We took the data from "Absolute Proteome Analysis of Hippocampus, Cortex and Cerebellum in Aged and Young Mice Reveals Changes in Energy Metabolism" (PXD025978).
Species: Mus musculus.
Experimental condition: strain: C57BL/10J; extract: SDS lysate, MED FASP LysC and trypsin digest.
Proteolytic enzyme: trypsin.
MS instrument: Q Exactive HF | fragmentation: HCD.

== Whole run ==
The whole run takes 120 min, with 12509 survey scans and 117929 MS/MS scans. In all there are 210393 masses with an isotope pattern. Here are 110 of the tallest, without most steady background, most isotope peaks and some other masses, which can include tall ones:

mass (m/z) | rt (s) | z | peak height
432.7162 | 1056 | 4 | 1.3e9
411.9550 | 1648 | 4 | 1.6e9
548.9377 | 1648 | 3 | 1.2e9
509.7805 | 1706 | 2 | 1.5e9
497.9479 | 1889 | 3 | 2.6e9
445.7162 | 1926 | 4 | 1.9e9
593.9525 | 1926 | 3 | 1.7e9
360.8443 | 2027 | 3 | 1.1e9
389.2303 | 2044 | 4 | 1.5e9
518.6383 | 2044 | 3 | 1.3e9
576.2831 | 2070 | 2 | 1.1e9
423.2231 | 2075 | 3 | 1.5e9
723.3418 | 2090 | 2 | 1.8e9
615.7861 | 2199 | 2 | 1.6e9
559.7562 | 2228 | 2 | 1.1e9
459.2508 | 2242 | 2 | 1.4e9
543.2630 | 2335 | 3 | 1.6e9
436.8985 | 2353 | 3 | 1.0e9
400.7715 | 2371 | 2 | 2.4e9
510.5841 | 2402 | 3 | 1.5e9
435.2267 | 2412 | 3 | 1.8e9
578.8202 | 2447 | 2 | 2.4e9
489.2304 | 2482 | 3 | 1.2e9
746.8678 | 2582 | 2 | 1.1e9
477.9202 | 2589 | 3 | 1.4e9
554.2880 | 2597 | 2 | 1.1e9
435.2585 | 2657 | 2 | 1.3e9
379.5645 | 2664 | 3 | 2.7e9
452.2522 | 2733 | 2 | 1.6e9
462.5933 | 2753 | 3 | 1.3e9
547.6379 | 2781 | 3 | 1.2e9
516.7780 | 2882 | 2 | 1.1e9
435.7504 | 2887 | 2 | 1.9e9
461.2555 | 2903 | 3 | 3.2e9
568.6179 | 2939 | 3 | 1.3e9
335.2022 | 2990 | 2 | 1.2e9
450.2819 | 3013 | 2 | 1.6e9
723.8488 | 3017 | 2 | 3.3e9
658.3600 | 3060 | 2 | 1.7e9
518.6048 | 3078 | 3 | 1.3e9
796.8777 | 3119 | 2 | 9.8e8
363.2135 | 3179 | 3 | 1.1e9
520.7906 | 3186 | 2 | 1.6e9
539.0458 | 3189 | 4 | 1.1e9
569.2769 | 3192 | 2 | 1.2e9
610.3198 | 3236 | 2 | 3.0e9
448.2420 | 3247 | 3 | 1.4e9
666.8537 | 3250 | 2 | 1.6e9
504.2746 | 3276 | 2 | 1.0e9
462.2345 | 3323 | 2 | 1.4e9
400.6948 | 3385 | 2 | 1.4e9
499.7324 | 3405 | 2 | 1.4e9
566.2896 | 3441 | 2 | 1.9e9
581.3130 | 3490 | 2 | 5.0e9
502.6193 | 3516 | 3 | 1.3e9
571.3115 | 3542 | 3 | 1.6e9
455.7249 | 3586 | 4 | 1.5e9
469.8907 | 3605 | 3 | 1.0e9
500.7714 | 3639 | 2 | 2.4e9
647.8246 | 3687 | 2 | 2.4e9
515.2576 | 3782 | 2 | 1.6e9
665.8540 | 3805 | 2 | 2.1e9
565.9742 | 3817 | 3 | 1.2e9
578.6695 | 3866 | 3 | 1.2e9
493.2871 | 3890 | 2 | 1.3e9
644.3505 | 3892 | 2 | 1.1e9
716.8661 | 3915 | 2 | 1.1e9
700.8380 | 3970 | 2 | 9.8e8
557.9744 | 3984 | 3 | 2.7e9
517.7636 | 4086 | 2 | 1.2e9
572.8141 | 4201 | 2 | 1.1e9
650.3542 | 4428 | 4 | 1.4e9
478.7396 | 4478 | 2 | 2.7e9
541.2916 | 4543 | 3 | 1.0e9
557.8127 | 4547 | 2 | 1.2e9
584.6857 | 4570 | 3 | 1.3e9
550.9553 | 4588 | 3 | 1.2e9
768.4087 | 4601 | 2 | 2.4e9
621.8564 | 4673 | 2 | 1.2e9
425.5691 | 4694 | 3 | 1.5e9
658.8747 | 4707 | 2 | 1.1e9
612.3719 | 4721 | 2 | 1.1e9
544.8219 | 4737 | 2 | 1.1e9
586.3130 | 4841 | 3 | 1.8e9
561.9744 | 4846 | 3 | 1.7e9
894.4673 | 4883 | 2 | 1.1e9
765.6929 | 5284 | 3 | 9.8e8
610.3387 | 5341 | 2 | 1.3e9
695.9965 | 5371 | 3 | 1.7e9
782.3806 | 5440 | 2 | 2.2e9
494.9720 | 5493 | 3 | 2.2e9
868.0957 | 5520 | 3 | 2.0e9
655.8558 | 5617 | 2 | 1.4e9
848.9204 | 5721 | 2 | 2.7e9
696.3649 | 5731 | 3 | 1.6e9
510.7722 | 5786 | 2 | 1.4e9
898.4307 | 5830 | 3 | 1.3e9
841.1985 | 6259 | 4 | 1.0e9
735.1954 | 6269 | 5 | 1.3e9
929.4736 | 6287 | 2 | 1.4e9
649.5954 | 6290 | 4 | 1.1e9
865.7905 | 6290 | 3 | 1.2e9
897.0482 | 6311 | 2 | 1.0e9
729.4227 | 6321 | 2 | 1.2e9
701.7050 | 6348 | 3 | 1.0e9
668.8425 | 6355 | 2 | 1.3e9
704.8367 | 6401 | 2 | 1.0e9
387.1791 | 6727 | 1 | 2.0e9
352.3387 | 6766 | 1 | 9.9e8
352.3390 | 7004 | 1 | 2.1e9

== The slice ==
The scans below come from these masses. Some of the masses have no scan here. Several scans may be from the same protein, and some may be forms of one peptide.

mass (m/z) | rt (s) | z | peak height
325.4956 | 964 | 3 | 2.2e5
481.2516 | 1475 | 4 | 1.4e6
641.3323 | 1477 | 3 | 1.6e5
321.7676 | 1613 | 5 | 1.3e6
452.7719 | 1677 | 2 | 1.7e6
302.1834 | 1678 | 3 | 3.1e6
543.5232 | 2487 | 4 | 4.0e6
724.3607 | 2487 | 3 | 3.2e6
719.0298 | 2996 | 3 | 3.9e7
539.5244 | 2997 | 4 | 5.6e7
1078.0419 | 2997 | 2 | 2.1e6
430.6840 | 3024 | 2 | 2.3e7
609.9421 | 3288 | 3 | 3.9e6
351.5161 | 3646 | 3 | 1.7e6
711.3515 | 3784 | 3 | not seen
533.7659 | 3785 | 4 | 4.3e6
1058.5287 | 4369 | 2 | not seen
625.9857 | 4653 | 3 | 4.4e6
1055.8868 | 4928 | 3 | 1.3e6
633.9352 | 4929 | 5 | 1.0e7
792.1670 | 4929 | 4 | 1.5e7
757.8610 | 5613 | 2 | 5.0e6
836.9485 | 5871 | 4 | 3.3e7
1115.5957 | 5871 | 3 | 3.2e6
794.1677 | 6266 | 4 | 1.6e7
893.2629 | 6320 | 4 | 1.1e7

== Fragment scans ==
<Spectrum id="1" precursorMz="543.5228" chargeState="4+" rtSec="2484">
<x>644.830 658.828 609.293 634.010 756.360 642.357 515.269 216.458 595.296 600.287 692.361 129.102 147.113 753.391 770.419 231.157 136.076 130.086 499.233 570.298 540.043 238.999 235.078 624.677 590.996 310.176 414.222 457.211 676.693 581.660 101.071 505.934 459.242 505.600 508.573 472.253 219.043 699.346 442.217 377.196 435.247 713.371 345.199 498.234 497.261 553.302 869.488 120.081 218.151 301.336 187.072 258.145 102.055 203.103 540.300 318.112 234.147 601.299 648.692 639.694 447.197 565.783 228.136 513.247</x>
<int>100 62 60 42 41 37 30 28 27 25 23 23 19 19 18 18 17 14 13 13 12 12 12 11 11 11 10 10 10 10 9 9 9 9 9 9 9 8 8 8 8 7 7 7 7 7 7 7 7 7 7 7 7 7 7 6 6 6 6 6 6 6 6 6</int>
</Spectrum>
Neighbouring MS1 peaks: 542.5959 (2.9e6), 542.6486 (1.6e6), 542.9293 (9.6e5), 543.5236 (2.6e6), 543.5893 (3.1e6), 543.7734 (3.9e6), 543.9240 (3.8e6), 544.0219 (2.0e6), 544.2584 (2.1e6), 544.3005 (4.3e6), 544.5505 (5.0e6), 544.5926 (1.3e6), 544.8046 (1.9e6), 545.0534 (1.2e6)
ID: TRMQNQRGTGSVVGELM[Oxidation]YK
Assignment confidence: 99%
Source protein: Electrogenic aspartate/glutamate antiporter SLC25A12, mitochondrial (Slc25a12, Q8BH59)
Assigned peaks: Imm-Q (101.071), Imm-E (102.055), y1-18 (129.102), y1-17 (130.086), Imm-Y (136.076), y1 (147.113), y2 (310.176), y3 (457.211), b10^2 (565.783), y4 (570.298), b11-18^2 (600.287), b11^2 (609.293), b12^2 (658.828), y6-64 (692.361), y6 (756.360)

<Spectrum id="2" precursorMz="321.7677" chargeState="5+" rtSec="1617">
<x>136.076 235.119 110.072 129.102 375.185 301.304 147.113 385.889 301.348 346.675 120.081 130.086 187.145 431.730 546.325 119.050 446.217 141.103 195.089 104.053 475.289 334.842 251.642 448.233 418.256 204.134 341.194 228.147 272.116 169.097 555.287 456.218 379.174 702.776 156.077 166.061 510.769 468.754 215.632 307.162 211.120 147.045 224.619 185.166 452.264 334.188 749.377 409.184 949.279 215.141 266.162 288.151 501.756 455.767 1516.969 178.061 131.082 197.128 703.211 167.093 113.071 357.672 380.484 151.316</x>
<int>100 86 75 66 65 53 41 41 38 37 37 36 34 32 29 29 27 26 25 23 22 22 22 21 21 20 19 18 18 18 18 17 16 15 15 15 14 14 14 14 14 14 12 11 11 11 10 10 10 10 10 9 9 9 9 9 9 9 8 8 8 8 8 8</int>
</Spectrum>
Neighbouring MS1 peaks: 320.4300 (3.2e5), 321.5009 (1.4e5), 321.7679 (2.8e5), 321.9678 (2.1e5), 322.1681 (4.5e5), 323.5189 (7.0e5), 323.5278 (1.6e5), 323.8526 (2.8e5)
ID: no peptide assigned

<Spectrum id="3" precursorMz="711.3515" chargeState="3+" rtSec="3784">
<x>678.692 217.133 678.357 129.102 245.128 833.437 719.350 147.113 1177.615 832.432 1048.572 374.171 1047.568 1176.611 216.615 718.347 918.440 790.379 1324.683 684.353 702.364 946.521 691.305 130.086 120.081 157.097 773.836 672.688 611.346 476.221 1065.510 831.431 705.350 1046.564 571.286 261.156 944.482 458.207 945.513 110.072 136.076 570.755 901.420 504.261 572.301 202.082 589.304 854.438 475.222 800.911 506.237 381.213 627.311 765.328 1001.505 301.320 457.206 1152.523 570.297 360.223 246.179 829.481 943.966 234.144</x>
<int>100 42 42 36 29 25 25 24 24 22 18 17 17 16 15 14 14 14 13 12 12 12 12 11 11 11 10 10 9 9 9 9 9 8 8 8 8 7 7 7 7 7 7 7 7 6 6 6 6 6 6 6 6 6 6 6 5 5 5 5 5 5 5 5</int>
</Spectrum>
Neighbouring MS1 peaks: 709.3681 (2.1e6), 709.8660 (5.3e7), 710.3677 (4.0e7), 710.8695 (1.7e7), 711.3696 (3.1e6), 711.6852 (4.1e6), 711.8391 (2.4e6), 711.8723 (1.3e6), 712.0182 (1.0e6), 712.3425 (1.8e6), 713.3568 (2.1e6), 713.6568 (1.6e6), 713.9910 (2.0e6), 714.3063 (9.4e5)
ID: EEM[Oxidation]ARHLQEYQDLLNVK
Assignment confidence: 90%
Source protein: Glial fibrillary acidic protein (Gfap, P03995)
Assigned peaks: Imm-H (110.072), y1-18 (129.102), y1-17 (130.086), Imm-Y (136.076), y1 (147.113), y2 (246.179), y3 (360.223), b8^2 (506.237), b9^2 (570.755), precursor-18^3 (705.350), b12-17^2 (765.328), b12^2 (773.836), y7 (829.481)
Looks chimeric with: GVNSFQVYM[Oxidation]AYK [z=2] - b2 (157.097), y3 (381.213), y6 (790.379), y7 (918.440), y8 (1065.510)

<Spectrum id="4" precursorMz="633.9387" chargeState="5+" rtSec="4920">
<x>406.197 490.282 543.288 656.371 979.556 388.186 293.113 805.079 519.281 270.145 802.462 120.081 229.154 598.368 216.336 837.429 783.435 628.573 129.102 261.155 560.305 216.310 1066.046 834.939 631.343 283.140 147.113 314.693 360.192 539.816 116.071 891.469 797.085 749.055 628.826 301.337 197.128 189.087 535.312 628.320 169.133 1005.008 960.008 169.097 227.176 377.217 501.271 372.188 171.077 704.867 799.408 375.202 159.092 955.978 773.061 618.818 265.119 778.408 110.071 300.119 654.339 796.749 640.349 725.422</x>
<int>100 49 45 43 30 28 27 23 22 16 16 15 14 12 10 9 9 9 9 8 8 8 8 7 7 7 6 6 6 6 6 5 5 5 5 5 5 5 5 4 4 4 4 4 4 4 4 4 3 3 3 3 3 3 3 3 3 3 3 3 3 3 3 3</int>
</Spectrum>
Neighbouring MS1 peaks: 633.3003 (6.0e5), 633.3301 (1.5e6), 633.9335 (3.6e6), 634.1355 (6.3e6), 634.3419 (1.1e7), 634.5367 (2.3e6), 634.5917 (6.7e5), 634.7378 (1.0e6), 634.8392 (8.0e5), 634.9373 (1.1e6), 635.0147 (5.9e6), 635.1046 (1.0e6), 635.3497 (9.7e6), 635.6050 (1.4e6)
ID: SRIADLPPANPDHIGGYRLATATFAGIENK
Assignment confidence: 90%
Source protein: Electrogenic aspartate/glutamate antiporter SLC25A12, mitochondrial (Slc25a12, Q8BH59)
Assigned peaks: Imm-H (110.071), Imm-F (120.081), y1-18 (129.102), y1 (147.113), y2 (261.155), internal PAN (283.140), y3-18 (372.188), b7^2 (377.217), b5 (543.288), y5 (560.305), y6 (631.343), y18^3 (640.349), b6 (656.371), y21^3 (749.055), y7 (778.408), b23^3 (796.749), b23^3 13C (797.085), y23^3 (805.079), y16^2 (834.939), y24^3 (837.429), y17^2 (891.469), y18^2 (960.008), y20^2 (1066.046)

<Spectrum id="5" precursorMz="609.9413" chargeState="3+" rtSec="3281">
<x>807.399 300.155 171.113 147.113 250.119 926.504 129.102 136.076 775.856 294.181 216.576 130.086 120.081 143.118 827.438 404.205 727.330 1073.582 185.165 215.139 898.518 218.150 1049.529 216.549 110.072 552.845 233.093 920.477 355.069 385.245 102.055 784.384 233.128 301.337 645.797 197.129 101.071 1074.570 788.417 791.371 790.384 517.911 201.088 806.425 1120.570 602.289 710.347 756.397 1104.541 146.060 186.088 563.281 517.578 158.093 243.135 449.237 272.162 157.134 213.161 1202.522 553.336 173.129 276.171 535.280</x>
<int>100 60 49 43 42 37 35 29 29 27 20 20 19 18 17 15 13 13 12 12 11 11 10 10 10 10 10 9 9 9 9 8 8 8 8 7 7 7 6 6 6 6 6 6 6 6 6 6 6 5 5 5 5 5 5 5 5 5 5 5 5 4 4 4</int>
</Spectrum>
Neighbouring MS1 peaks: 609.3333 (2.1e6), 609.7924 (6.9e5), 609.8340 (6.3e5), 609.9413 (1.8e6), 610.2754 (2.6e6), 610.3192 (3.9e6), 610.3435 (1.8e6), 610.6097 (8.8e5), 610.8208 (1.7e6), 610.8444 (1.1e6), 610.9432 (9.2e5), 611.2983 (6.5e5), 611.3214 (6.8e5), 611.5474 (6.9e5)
ID: NYPYSPRWDGNEMAK
Assignment confidence: 90%
Source protein: BRISC and BRCA1-A complex member 2 (Babam2, Q8K3W0)
Assigned peaks: Imm-E (102.055), y1-18 (129.102), y1-17 (130.086), Imm-Y (136.076), y1 (147.113), y2 (218.150), a2 (250.119), y11^2 (645.797), y12^2 (727.330), y13^2 (775.856)
Looks chimeric with: VAEIPFNSTNK [z=2] - b2 (171.113), b3 (300.155), y4 (449.237), y5 (563.281), y6 (710.347), y7 (807.399), y9 (1049.529), y10 (1120.570)

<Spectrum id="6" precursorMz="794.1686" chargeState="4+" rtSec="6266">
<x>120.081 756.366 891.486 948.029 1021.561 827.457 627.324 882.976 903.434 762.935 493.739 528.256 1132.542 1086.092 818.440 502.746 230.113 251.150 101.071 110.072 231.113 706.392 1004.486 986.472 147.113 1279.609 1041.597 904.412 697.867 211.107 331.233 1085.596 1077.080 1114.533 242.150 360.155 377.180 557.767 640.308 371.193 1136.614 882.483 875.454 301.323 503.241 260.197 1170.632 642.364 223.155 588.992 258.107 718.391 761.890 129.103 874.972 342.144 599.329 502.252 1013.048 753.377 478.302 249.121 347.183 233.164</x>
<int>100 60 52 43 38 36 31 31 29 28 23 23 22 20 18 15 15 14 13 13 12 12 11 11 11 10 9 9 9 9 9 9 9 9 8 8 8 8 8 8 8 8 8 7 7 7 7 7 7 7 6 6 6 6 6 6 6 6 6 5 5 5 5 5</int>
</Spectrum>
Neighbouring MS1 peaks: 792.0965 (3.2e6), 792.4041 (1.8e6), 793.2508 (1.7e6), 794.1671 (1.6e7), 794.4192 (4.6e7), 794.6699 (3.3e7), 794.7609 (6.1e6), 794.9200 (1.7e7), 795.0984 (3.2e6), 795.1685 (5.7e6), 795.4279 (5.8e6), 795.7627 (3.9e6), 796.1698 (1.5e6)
ID: HLNYVEFTQFLQELQLEHARQAFALK
Assignment confidence: 99%
Source protein: Electrogenic aspartate/glutamate antiporter SLC25A12, mitochondrial (Slc25a12, Q8BH59)
Assigned peaks: Imm-Q (101.071), Imm-H (110.072), Imm-F (120.081), y1-18 (129.103), y1 (147.113), a2 (223.155), internal TQ (230.113), internal FT-18 (231.113), internal LQ (242.150), internal FT (249.121), b2 (251.150), internal QE (258.107), y2 (260.197), y3 (331.233), b3-18 (347.183), internal LQE (371.193), internal NYV (377.180), y4 (478.302), b8-18^2 (493.739), b8^2 (502.746), b4 (528.256), b9-18^2 (557.767), a5 (599.329), b5 (627.324), b10^2 (640.308), y11^2 (642.364), y12^2 (706.392), b6 (756.366), y13^2 (762.935), y14^2 (827.457), y15-18^2 (882.483), y15-17^2 (882.976), y15^2 (891.486), b7 (903.434), y16^2 (948.029), b8-18 (986.472), b8 (1004.486), y17-17^2 (1013.048), y17^2 (1021.561), y9 (1041.597), y18-17^2 (1077.080), y18^2 (1085.596), y18^2 13C (1086.092), b9-18 (1114.533), b9 (1132.542), y10 (1170.632), b10 (1279.609)

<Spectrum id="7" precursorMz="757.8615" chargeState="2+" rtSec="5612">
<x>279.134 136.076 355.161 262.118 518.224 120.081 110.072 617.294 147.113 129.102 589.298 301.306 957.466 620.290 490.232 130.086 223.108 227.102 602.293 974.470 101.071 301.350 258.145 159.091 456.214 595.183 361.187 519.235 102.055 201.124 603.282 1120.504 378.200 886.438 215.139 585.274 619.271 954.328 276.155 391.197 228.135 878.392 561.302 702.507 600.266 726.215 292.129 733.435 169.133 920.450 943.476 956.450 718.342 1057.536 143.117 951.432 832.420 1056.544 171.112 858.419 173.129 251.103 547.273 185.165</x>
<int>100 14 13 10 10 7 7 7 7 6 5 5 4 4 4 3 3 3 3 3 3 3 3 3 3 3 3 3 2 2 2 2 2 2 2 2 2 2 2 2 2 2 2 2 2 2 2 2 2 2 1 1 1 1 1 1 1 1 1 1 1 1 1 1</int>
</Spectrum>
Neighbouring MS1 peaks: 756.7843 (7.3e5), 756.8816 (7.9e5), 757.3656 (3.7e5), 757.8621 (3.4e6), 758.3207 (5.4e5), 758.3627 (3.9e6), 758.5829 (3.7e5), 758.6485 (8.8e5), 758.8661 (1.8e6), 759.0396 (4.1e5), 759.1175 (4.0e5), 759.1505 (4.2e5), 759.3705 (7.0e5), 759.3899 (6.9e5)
ID: none found

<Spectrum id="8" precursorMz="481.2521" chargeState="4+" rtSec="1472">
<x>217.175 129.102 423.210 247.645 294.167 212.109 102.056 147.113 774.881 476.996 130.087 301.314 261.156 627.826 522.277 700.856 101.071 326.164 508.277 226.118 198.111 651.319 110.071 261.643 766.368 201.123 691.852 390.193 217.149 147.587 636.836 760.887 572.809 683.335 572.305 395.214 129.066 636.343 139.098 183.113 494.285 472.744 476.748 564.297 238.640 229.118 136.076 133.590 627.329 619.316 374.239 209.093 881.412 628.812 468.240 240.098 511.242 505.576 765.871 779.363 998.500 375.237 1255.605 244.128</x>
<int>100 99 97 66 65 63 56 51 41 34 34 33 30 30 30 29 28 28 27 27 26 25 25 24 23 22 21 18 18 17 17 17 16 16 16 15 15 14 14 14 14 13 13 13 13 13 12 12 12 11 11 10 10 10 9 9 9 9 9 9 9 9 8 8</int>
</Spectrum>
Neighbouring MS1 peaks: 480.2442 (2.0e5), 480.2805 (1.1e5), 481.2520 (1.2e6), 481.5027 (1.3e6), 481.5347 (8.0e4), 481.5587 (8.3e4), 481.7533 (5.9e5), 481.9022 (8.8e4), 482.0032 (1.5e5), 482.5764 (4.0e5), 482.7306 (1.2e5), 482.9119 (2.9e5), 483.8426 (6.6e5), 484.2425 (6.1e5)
ID: RHEVEQQNIREELNK
Assignment confidence: 99%
Source protein: Serine/threonine-protein kinase TAO3 (Taok3, Q8BYC6)
Assigned peaks: Imm-Q (101.071), Imm-E (102.056), Imm-H (110.071), y1-18 (129.102), y1-17 (130.087), y1 (147.113), b2^2 (147.587), internal EV-28 (201.123), b3^2 (212.109), internal EV (229.118), y2-17 (244.128), y2 (261.156), b4^2 (261.643), b2 (294.167), b5^2 (326.164), y3 (374.239), b6^2 (390.193), a3 (395.214), b3 (423.210), precursor-18^4 (476.748), precursor-17^4 (476.996), a4 (494.285), y8^2 (508.277), b8^2 (511.242), b4 (522.277), y9^2 (572.305), y9^2 13C (572.809), y10-18^2 (627.329), y10-17^2 (627.826), y10^2 (636.343), b10-18^2 (636.836), b5 (651.319), y11-18^2 (691.852), y11^2 (700.856), b12-18^2 (765.871), b12-17^2 (766.368), b12^2 (774.881)

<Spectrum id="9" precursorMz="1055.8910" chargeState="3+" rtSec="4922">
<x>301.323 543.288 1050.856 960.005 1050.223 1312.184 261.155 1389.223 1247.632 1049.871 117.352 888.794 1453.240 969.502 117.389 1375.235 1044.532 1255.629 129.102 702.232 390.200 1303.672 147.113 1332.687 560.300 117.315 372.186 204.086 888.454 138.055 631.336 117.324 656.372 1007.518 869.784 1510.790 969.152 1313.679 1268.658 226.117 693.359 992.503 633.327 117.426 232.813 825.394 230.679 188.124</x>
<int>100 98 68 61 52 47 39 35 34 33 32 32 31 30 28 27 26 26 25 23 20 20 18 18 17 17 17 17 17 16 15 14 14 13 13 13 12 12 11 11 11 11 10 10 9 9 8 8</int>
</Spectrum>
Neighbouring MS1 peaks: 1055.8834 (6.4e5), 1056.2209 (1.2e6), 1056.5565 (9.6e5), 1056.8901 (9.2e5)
Same neutral mass as scan 4, in a different charge state and at about the same time. Shared peaks include that scan's b5, b6, y1, y2, y5, y6 and y18^2.
ID: SRIADLPPANPDHIGGYRLATATFAGIENK
Assignment confidence: 90%
Source protein: Electrogenic aspartate/glutamate antiporter SLC25A12, mitochondrial (Slc25a12, Q8BH59)
Assigned peaks: y1-18 (129.102), y1 (147.113), y2 (261.155), y3-18 (372.186), y3 (390.200), b5 (543.288), y5 (560.300), y6 (631.336), b6 (656.372), y18^2 (960.005), precursor-18^3 (1049.871), precursor-17^3 (1050.223), b12 (1247.632), y24^2 (1255.629), b25^2 (1303.672), y25^2 (1312.184), b28^2 (1453.240)

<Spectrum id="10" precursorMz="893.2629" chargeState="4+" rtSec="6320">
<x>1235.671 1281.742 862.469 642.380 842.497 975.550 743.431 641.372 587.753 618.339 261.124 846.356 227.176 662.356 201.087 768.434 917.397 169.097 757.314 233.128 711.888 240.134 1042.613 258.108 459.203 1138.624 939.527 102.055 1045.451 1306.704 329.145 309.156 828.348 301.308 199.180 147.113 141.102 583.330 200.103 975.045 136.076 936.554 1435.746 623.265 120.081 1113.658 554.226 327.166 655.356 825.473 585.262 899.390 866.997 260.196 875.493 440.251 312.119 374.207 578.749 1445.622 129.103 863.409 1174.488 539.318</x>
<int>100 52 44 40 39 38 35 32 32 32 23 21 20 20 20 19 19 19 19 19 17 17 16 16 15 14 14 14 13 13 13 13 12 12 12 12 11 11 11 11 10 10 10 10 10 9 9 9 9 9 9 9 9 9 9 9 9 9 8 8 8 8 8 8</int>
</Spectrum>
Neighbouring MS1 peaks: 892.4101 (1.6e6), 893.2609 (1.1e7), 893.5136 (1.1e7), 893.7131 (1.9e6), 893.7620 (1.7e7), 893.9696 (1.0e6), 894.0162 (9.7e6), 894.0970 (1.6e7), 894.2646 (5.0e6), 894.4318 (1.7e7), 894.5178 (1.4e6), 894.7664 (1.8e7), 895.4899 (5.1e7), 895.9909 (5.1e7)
ID: LLLADENGRVGGINLLTAGALAGVPAASLVTPADVIK
Assignment confidence: 90%
Source protein: Electrogenic aspartate/glutamate antiporter SLC25A12, mitochondrial (Slc25a12, Q8BH59)
Assigned peaks: Imm-E (102.055), y1-18 (129.103), y1 (147.113), a2 (199.180), internal AGA (200.103), b2 (227.176), internal PAA (240.134), y2 (260.196), internal PAAS (327.166), internal PAASL (440.251), internal PAASLV (539.318), y13^2 (641.372), y6 (642.380), b14^2 (711.888), y7 (743.431), b15^2 (768.434), y8-17 (825.473), y8 (842.497), b17^2 (875.493), b19^2 (939.527), b20^2 (975.045), y10 (1042.613), y11 (1113.658), b11 (1138.624), y13 (1281.742)
Looks chimeric with: EPESFNAAAQEAEAPYISIACDLIK [z=3] - y6 (662.356), y8 (862.469), b9 (917.397), y9 (975.550), b10 (1045.451), y11 (1235.671), y12 (1306.704), y13 (1435.746), b14 (1445.622)

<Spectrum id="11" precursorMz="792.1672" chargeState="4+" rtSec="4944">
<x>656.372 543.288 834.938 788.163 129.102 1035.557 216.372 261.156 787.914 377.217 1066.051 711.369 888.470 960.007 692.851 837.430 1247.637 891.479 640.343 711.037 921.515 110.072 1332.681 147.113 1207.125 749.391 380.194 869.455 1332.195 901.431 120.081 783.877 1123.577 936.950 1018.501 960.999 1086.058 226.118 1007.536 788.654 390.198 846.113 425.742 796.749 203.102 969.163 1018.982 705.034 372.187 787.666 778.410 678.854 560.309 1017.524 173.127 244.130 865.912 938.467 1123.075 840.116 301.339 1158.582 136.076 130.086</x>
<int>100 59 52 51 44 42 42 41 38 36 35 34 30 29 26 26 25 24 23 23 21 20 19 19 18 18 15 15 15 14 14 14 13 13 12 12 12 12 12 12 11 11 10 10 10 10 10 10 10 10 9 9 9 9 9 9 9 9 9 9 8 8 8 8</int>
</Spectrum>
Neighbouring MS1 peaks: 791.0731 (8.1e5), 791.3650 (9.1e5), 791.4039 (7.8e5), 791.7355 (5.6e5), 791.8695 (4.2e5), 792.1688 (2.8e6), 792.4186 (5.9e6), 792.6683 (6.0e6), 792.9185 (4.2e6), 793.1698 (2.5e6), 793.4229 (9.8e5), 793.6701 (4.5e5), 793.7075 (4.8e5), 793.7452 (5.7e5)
Same neutral mass as scan 9, at another charge and at about the same time. Recurring here: that scan's b5, b6, b12, y1, y2, y3, y5 and y18^2.
ID: SRIADLPPANPDHIGGYRLATATFAGIENK
Assignment confidence: 99%
Source protein: Electrogenic aspartate/glutamate antiporter SLC25A12, mitochondrial (Slc25a12, Q8BH59)
Assigned peaks: Imm-H (110.072), Imm-F (120.081), y1-18 (129.102), y1-17 (130.086), Imm-Y (136.076), y1 (147.113), y2-17 (244.130), y2 (261.156), y3-18 (372.187), b7^2 (377.217), internal PPAN (380.194), y3 (390.198), b8^2 (425.742), b5 (543.288), y5 (560.309), y18^3 (640.343), b6 (656.372), b13^2 (692.851), y20^3 (711.037), y20^3 13C (711.369), b14^2 (749.391), y7 (778.410), precursor-18^4 (787.666), precursor-17^4 (787.914), precursor-17^4 13C (788.163), b23^3 (796.749), y16^2 (834.938), y24^3 (837.430), b25^3 (869.455), y17^2 (891.479), b9 (921.515), y18^2 (960.007), b28^3 (969.163), y19^2 (1017.524), b10 (1035.557), y20^2 (1066.051), y21^2 (1123.075), y21^2 13C (1123.577), y22^2 (1158.582), y23^2 (1207.125), b12 (1247.637), b26^2 (1332.195)

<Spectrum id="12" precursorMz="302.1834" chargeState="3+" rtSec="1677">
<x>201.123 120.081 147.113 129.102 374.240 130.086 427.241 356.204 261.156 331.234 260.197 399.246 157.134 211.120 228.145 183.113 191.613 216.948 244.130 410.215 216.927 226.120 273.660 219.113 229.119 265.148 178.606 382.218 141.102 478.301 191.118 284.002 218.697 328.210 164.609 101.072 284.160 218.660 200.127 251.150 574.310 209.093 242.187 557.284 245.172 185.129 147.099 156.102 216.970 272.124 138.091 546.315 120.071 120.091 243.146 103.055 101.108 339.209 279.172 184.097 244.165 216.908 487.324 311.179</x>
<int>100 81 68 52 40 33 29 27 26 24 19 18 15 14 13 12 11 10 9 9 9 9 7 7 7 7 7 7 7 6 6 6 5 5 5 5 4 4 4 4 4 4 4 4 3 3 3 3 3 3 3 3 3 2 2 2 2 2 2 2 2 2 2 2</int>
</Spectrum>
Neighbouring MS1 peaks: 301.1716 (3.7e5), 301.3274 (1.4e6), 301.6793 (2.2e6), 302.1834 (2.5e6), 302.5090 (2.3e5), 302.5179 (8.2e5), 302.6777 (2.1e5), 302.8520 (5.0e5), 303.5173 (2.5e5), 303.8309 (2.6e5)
Compared with scan 6, the neutral mass is about 2269.12 Da lighter. Recurring here: that scan's y1, y2, y3 and y4.
ID: ARQAFALK
Assignment confidence: 99%
Source protein: Electrogenic aspartate/glutamate antiporter SLC25A12, mitochondrial (Slc25a12, Q8BH59)
Assigned peaks: Imm-Q (101.072), Imm-K (101.108), Imm-F (120.081), y1-18 (129.102), y1-17 (130.086), y1 (147.113), internal AL-28 (157.134), b3^2 (178.606), internal AL (185.129), internal AF-28 (191.118), b2-17 (211.120), internal AF (219.113), b2 (228.145), y2-18 (242.187), y2 (260.197), a3 (328.210), y3 (331.234), b3 (356.204), a4 (399.246), b4-17 (410.215), b4 (427.241), y4 (478.301), a5 (546.315), b5-17 (557.284), b5 (574.310)

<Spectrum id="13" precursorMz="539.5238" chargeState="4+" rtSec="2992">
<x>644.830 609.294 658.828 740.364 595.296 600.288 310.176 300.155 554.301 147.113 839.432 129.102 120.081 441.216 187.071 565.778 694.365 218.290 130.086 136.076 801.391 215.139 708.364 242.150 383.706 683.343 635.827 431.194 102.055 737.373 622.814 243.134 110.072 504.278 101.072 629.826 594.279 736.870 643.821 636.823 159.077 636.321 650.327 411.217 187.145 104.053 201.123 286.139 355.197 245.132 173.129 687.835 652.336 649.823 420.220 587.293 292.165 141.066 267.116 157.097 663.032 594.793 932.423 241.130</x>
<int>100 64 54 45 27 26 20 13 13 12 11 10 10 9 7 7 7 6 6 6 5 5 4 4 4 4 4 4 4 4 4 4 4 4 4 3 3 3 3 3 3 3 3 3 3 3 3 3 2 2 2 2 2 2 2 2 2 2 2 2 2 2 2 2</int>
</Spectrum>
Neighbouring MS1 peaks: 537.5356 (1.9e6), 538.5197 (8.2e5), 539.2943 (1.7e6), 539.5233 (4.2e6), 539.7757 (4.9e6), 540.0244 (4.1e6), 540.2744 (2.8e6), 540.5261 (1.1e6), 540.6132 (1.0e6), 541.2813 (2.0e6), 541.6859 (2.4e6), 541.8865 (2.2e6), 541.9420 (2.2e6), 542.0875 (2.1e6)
Compared with scan 1, this peptide measures about 16.00 Da lighter. The peaks in common include scan 1's b10^2, b11^2, b12^2, y1 and y2. Shifted by that mass: that scan's y3 to 441.216, y4 to 554.301, y6 to 740.364.
ID: TRMQNQRGTGSVVGELMYK
Assignment confidence: 99%
Source protein: Electrogenic aspartate/glutamate antiporter SLC25A12, mitochondrial (Slc25a12, Q8BH59)
Assigned peaks: Imm-Q (101.072), Imm-E (102.055), Imm-M (104.053), y1-18 (129.102), y1-17 (130.086), Imm-Y (136.076), internal GT-18 (141.066), y1 (147.113), internal VG (157.097), internal GT (159.077), internal GE (187.071), internal EL-28 (215.139), b2-17 (241.130), internal EL (243.134), internal LM (245.132), internal VGE (286.139), y2-18 (292.165), internal GEL (300.155), y2 (310.176), y7-18^2 (411.217), y7^2 (420.220), internal GELM (431.194), y3 (441.216), y4 (554.301), b10^2 (565.778), b11-18^2 (600.288), b11^2 (609.294), b12-18^2 (649.823), b12-18^2 13C (650.327), b12^2 (658.828), y5 (683.343), b13^2 (708.364), b14^2 (736.870), b14^2 13C (737.373), y6 (740.364), b15^2 (801.391), y7 (839.432)

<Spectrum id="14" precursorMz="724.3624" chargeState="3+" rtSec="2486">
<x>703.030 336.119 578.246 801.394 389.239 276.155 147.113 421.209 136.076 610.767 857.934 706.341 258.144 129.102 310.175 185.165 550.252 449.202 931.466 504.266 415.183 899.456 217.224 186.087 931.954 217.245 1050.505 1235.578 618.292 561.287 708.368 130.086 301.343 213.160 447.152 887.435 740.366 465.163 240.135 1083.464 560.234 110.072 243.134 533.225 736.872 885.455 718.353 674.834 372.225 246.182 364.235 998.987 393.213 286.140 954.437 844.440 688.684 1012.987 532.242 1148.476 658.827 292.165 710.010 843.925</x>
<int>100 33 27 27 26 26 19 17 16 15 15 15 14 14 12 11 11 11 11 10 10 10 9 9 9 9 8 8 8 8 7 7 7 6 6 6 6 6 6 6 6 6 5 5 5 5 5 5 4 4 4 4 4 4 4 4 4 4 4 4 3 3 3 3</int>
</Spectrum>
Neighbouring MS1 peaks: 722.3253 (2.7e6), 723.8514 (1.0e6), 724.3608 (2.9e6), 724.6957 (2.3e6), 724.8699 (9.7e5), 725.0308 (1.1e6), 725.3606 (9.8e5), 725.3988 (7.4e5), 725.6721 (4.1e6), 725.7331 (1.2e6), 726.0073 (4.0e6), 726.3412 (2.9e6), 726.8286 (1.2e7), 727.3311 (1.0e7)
Same neutral mass as scan 1, in a different charge state and at about the same time. Recurring here: that scan's b12^2, y1 and y2.
ID: TRMQNQRGTGSVVGELM[Oxidation]YK
Assignment confidence: 90%
Source protein: Electrogenic aspartate/glutamate antiporter SLC25A12, mitochondrial (Slc25a12, Q8BH59)
Assigned peaks: y1-18 (129.102), y1-17 (130.086), Imm-Y (136.076), y1 (147.113), y2-18 (292.165), y2 (310.175), y3-64 (393.213), b12^2 (658.827), precursor-64^3 (703.030), b13^2 (708.368), precursor-18^3 (718.353), b14^2 (736.872), b15^2 (801.394), b16^2 (857.934), b18^2 (1012.987)

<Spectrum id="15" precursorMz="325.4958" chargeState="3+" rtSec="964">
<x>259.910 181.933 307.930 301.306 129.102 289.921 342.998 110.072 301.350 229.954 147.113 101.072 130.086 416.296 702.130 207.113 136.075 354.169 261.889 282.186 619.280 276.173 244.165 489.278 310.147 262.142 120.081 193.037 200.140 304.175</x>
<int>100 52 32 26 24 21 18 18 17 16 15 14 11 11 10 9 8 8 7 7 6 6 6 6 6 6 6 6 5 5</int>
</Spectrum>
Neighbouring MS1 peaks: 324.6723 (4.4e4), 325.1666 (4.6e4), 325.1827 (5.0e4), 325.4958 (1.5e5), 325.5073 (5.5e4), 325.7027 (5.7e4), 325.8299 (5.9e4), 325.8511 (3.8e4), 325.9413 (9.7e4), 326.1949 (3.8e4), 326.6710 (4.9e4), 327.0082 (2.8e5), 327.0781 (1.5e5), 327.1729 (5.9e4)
ID: no reliable match

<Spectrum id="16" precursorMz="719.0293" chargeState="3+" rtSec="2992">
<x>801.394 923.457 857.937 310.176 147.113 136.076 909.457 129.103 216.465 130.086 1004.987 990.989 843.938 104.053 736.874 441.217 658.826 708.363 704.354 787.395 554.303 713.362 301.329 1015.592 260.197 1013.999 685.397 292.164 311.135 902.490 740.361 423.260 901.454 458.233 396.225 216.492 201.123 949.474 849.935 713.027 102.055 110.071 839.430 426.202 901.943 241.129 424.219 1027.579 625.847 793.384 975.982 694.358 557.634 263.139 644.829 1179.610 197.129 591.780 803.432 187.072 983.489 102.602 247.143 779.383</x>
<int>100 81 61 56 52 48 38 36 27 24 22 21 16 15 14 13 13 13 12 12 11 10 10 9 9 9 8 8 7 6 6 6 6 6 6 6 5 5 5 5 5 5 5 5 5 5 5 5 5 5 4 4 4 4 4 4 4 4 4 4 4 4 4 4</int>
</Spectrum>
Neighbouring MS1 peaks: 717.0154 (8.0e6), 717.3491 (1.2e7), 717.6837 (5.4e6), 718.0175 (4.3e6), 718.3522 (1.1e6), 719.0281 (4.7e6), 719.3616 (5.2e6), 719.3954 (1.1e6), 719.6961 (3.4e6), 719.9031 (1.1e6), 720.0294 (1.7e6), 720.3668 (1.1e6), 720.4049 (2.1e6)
Same neutral mass as scan 13, at another charge and at about the same time. The peaks in common include that scan's b14^2, b15^2, y1, y2, y3, y4, y6 and y7.
ID: TRMQNQRGTGSVVGELMYK
Assignment confidence: 99%
Source protein: Electrogenic aspartate/glutamate antiporter SLC25A12, mitochondrial (Slc25a12, Q8BH59)
Assigned peaks: Imm-E (102.055), Imm-M (104.053), y1-18 (129.103), y1-17 (130.086), Imm-Y (136.076), y1 (147.113), internal GE (187.072), b2-17 (241.129), y2-18 (292.164), y2 (310.176), y3 (441.217), b7^2 (458.233), y4 (554.303), b12^2 (658.826), b13^2 (708.363), precursor-18^3 (713.027), precursor-18^3 13C (713.362), b14^2 (736.874), y6 (740.361), b15^2 (801.394), y7 (839.430), b16^2 (857.937), b17^2 (923.457), y17^2 (949.474), b18^2 (1004.987)

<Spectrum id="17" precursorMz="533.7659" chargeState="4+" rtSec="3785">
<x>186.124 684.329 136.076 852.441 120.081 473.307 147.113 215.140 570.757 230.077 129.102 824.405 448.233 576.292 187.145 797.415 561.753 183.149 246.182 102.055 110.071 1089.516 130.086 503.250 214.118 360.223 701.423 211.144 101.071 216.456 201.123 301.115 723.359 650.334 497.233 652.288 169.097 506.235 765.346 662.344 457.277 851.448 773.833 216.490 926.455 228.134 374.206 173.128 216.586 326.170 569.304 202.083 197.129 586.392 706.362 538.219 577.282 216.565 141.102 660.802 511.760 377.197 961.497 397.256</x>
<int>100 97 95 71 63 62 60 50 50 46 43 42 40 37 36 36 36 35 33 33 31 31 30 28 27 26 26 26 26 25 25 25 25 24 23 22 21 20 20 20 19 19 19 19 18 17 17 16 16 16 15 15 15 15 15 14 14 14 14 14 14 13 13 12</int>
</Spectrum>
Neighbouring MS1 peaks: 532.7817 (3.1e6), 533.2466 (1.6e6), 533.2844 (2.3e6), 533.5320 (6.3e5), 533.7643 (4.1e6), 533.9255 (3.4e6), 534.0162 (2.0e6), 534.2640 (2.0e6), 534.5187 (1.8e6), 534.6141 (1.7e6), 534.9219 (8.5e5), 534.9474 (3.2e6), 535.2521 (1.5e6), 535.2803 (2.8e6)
Same neutral mass as scan 3, in a different charge state and at about the same time. Recurring here: scan 3's b8^2, b9^2, b12^2, y1, y2 and y3.
ID: EEM[Oxidation]ARHLQEYQDLLNVK
Assignment confidence: 99%
Source protein: Glial fibrillary acidic protein (Gfap, P03995)
Assigned peaks: Imm-Q (101.071), a1 (102.055), Imm-H (110.071), y1-18 (129.102), y1-17 (130.086), Imm-Y (136.076), y1 (147.113), y2 (246.182), y3 (360.223), y4 (473.307), b8-18^2 (497.233), b8^2 (506.235), b9-18^2 (561.753), b9^2 (570.757), y5 (586.392), b10^2 (652.288), y6 (701.423), b12^2 (773.833)

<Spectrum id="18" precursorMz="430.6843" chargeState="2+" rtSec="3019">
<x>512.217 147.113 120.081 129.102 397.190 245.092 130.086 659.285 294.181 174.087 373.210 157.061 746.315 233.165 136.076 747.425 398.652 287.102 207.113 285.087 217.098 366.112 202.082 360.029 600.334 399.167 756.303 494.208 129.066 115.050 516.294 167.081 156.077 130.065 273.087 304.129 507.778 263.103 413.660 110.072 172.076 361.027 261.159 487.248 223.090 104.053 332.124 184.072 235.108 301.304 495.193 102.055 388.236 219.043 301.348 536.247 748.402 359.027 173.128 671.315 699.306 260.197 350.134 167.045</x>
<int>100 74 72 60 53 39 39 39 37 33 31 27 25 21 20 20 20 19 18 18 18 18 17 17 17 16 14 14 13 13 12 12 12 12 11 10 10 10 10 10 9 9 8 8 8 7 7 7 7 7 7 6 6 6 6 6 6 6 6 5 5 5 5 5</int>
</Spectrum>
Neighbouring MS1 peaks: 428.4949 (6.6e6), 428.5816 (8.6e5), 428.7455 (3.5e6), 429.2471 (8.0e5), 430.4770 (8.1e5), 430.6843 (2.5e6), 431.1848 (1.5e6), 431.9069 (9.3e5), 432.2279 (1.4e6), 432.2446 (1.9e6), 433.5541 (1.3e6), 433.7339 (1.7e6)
ID: NSFDCFK
Assignment confidence: 99%
Source protein: Electrogenic aspartate/glutamate antiporter SLC25A12, mitochondrial (Slc25a12, Q8BH59) (or a close relative)
Assigned peaks: Imm-F (120.081), y1-18 (129.102), y1-17 (130.086), y1 (147.113), a2 (174.087), b2-18 (184.072), b2 (202.082), internal SF-28 (207.113), internal SF-18 (217.098), internal DC (219.043), internal SF (235.108), internal FD (263.103), y2 (294.181), b3-17 (332.124), internal SFD (350.134), internal FDC (366.112), y3 (397.190), y4-18 (494.208), y4-17 (495.193), y4 (512.217), y5 (659.285), y6 (746.315)

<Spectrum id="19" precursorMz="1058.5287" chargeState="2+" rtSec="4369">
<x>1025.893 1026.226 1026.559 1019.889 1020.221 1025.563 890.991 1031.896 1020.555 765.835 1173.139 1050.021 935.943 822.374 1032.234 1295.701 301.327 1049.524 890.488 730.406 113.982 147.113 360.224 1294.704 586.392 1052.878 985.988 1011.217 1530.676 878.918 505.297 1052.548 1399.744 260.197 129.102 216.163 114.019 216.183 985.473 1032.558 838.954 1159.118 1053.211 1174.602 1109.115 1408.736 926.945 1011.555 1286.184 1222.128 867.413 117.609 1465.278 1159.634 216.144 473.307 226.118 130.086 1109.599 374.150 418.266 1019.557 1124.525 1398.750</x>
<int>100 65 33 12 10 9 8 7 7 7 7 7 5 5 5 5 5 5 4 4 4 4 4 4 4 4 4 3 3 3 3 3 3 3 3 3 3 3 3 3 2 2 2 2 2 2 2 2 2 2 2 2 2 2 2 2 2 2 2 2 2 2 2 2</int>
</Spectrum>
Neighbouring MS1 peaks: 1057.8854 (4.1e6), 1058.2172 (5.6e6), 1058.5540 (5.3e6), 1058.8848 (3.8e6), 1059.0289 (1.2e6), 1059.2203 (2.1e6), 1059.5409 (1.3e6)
Compared with scan 3, the neutral mass is about 15.99 Da lighter. The peaks in common include that scan's y1 and y3. Shifted by that mass, divided by the ion's charge: that scan's b12^2 to 765.835.
ID: EEMARHLQEYQDLLNVK
Assignment confidence: 90%
Source protein: Glial fibrillary acidic protein (Gfap, P03995)
Assigned peaks: y1-18 (129.102), y1-17 (130.086), y1 (147.113), y3 (360.224), y4 (473.307), y5 (586.392), b12^2 (765.835), b13^2 (822.374), b7 (867.413), b14^2 (878.918), b15^2 (935.943), b16^2 (985.473), precursor-18^2 (1049.524), precursor-17^2 (1050.021), b9 (1124.525), b12 (1530.676)

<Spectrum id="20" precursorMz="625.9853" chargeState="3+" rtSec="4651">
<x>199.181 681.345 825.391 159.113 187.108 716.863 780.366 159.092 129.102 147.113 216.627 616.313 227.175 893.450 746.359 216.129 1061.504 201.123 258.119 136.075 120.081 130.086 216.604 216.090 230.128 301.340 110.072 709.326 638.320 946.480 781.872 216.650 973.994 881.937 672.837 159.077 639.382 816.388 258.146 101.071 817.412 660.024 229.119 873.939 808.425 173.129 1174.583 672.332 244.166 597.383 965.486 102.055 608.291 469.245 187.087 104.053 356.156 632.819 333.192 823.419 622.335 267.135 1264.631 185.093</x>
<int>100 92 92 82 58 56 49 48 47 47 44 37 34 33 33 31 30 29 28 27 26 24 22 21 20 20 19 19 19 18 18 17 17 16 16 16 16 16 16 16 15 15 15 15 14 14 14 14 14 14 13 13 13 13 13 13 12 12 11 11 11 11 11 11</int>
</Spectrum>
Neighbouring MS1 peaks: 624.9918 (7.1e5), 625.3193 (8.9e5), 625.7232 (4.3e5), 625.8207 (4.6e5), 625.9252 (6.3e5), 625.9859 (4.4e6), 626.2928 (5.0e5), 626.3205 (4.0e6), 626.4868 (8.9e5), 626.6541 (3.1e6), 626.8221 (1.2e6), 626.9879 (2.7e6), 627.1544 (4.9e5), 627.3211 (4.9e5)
ID: SVAWAPSGNLLATCSRDK
Assignment confidence: 99%
Source protein: Probable cytosolic iron-sulfur protein assembly protein CIAO1 (Ciao1, Q99KN2)
Assigned peaks: y1-18 (129.102), y1-17 (130.086), y1 (147.113), Imm-W (159.092), a2 (159.113), b2 (187.108), b3 (258.146), internal PSGN (356.156), y12^2 (632.819), y13-17^2 (672.837), y13^2 (681.345), y6 (709.326), y14^2 (716.863), y7 (780.366), y8 (893.450), b10-18 (965.486), y12 (1264.631)

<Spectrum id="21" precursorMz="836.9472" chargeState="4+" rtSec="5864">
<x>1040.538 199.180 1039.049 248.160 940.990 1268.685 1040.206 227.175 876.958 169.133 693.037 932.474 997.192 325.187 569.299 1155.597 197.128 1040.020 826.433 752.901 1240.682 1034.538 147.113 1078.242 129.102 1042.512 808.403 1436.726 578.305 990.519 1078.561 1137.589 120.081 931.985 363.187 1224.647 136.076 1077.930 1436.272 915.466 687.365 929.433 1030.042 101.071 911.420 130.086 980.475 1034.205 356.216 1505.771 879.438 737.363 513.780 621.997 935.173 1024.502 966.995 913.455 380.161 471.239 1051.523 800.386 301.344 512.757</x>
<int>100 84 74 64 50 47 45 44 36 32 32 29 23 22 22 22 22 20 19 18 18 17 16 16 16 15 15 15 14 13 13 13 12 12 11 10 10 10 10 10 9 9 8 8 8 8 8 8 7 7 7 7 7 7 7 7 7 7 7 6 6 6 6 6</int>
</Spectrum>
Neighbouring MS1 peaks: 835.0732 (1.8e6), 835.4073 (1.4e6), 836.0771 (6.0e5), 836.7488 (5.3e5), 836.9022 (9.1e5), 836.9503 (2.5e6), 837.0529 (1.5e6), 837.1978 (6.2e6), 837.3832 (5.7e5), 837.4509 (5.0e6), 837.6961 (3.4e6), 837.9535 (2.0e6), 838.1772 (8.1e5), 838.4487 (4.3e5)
ID: LLEGEENRITIPVQTFSNLQIRETSLDTK
Assignment confidence: 99%
Source protein: Glial fibrillary acidic protein (Gfap, P03995)
Assigned peaks: Imm-Q (101.071), Imm-F (120.081), y1-18 (129.102), y1-17 (130.086), y1 (147.113), internal PV-28 (169.133), internal PV (197.128), a2 (199.180), b2 (227.175), y2 (248.160), internal PVQ (325.187), b3 (356.216), y3 (363.187), b8^2 (471.239), b10-18^2 (569.299), b10^2 (578.305), y18^3 (693.037), y13^2 (752.901), y14^2 (826.433), y15^2 (876.958), y16-18^2 (931.985), y8-17 (932.474), y24^3 (935.173), y16^2 (940.990), y17^2 (990.519), y26^3 (997.192), y18-18^2 (1030.042), y18^2 (1039.049), y27^3 (1040.206), y27^3 13C (1040.538), b10-18 (1137.589), b10 (1155.597), a11 (1240.682), b11 (1268.685)
Looks chimeric with: LCYVALDFEQEM[Oxidation]ATAASSSSLEK [z=3] - b3 (380.161), y7 (737.363), y8 (808.403), y9 (879.438), y11 (1051.523)

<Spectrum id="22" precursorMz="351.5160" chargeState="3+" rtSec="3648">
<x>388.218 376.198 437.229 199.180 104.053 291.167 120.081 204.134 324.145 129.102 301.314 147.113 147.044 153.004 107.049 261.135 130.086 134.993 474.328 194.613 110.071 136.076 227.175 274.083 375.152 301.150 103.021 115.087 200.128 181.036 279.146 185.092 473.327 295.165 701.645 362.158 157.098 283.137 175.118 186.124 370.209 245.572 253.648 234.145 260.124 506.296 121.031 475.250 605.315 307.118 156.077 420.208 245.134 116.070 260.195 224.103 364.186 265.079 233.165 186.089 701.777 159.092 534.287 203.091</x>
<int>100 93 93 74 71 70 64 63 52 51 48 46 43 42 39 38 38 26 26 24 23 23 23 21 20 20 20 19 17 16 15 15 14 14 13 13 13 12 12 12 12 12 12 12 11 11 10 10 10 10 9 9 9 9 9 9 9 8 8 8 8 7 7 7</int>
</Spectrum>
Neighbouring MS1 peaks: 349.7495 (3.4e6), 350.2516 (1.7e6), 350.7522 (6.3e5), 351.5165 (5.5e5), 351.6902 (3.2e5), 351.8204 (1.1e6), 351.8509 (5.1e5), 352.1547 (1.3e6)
ID: WHIPMPSGK
Assignment confidence: 99%
Source protein: Transmembrane protein 87A (Tmem87a, Q8BXN9)
Assigned peaks: Imm-M (104.053), Imm-H (110.071), y1-18 (129.102), y1-17 (130.086), y1 (147.113), Imm-W (159.092), y2-18 (186.124), y4^2 (194.613), y2 (204.134), y3 (291.167), b2 (324.145), y4-18 (370.209), y4 (388.218), b3 (437.229), b4 (534.287)

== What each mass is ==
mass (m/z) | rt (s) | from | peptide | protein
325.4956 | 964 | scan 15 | not assigned | -
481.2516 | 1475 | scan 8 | RHEVEQQNIREELNK | Taok3
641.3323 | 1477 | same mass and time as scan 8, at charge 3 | RHEVEQQNIREELNK | Taok3
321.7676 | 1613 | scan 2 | not assigned | -
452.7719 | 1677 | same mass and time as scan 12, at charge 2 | ARQAFALK | Slc25a12
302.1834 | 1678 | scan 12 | ARQAFALK | Slc25a12
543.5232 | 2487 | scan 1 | TRMQNQRGTGSVVGELM[Oxidation]YK | Slc25a12
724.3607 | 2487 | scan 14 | TRMQNQRGTGSVVGELM[Oxidation]YK | Slc25a12
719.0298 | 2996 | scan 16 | TRMQNQRGTGSVVGELMYK | Slc25a12
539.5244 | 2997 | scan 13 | TRMQNQRGTGSVVGELMYK | Slc25a12
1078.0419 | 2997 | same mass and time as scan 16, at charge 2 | TRMQNQRGTGSVVGELMYK | Slc25a12
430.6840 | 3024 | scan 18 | NSFDCFK | Slc25a12 (or a close relative)
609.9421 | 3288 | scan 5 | NYPYSPRWDGNEMAK | Babam2
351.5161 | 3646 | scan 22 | WHIPMPSGK | Tmem87a
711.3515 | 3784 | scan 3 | EEM[Oxidation]ARHLQEYQDLLNVK | Gfap
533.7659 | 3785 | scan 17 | EEM[Oxidation]ARHLQEYQDLLNVK | Gfap
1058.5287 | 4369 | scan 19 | EEMARHLQEYQDLLNVK | Gfap
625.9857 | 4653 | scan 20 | SVAWAPSGNLLATCSRDK | Ciao1
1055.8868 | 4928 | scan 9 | SRIADLPPANPDHIGGYRLATATFAGIENK | Slc25a12
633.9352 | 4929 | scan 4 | SRIADLPPANPDHIGGYRLATATFAGIENK | Slc25a12
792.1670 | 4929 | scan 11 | SRIADLPPANPDHIGGYRLATATFAGIENK | Slc25a12
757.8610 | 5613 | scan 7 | not assigned | -
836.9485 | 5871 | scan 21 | LLEGEENRITIPVQTFSNLQIRETSLDTK | Gfap
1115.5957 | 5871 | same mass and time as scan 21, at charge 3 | LLEGEENRITIPVQTFSNLQIRETSLDTK | Gfap
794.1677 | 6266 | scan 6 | HLNYVEFTQFLQELQLEHARQAFALK | Slc25a12
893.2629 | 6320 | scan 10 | LLLADENGRVGGINLLTAGALAGVPAASLVTPADVIK | Slc25a12

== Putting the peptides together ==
- Scans 1, 4, 6, 9, 10, 11, 12, 13, 14, 16 and 18: 6 peptides of Electrogenic aspartate/glutamate antiporter SLC25A12, mitochondrial (Slc25a12, Q8BH59). These scans cover residues 144-169, 352-377, 507-543 and 623-652 of its 677 residues. 1 of the peptides could also come from a close relative.
- Scans 3, 17, 19 and 21: 2 peptides of Glial fibrillary acidic protein (Gfap, P03995). These scans cover residues 337-353 and 366-394 of its 430 residues.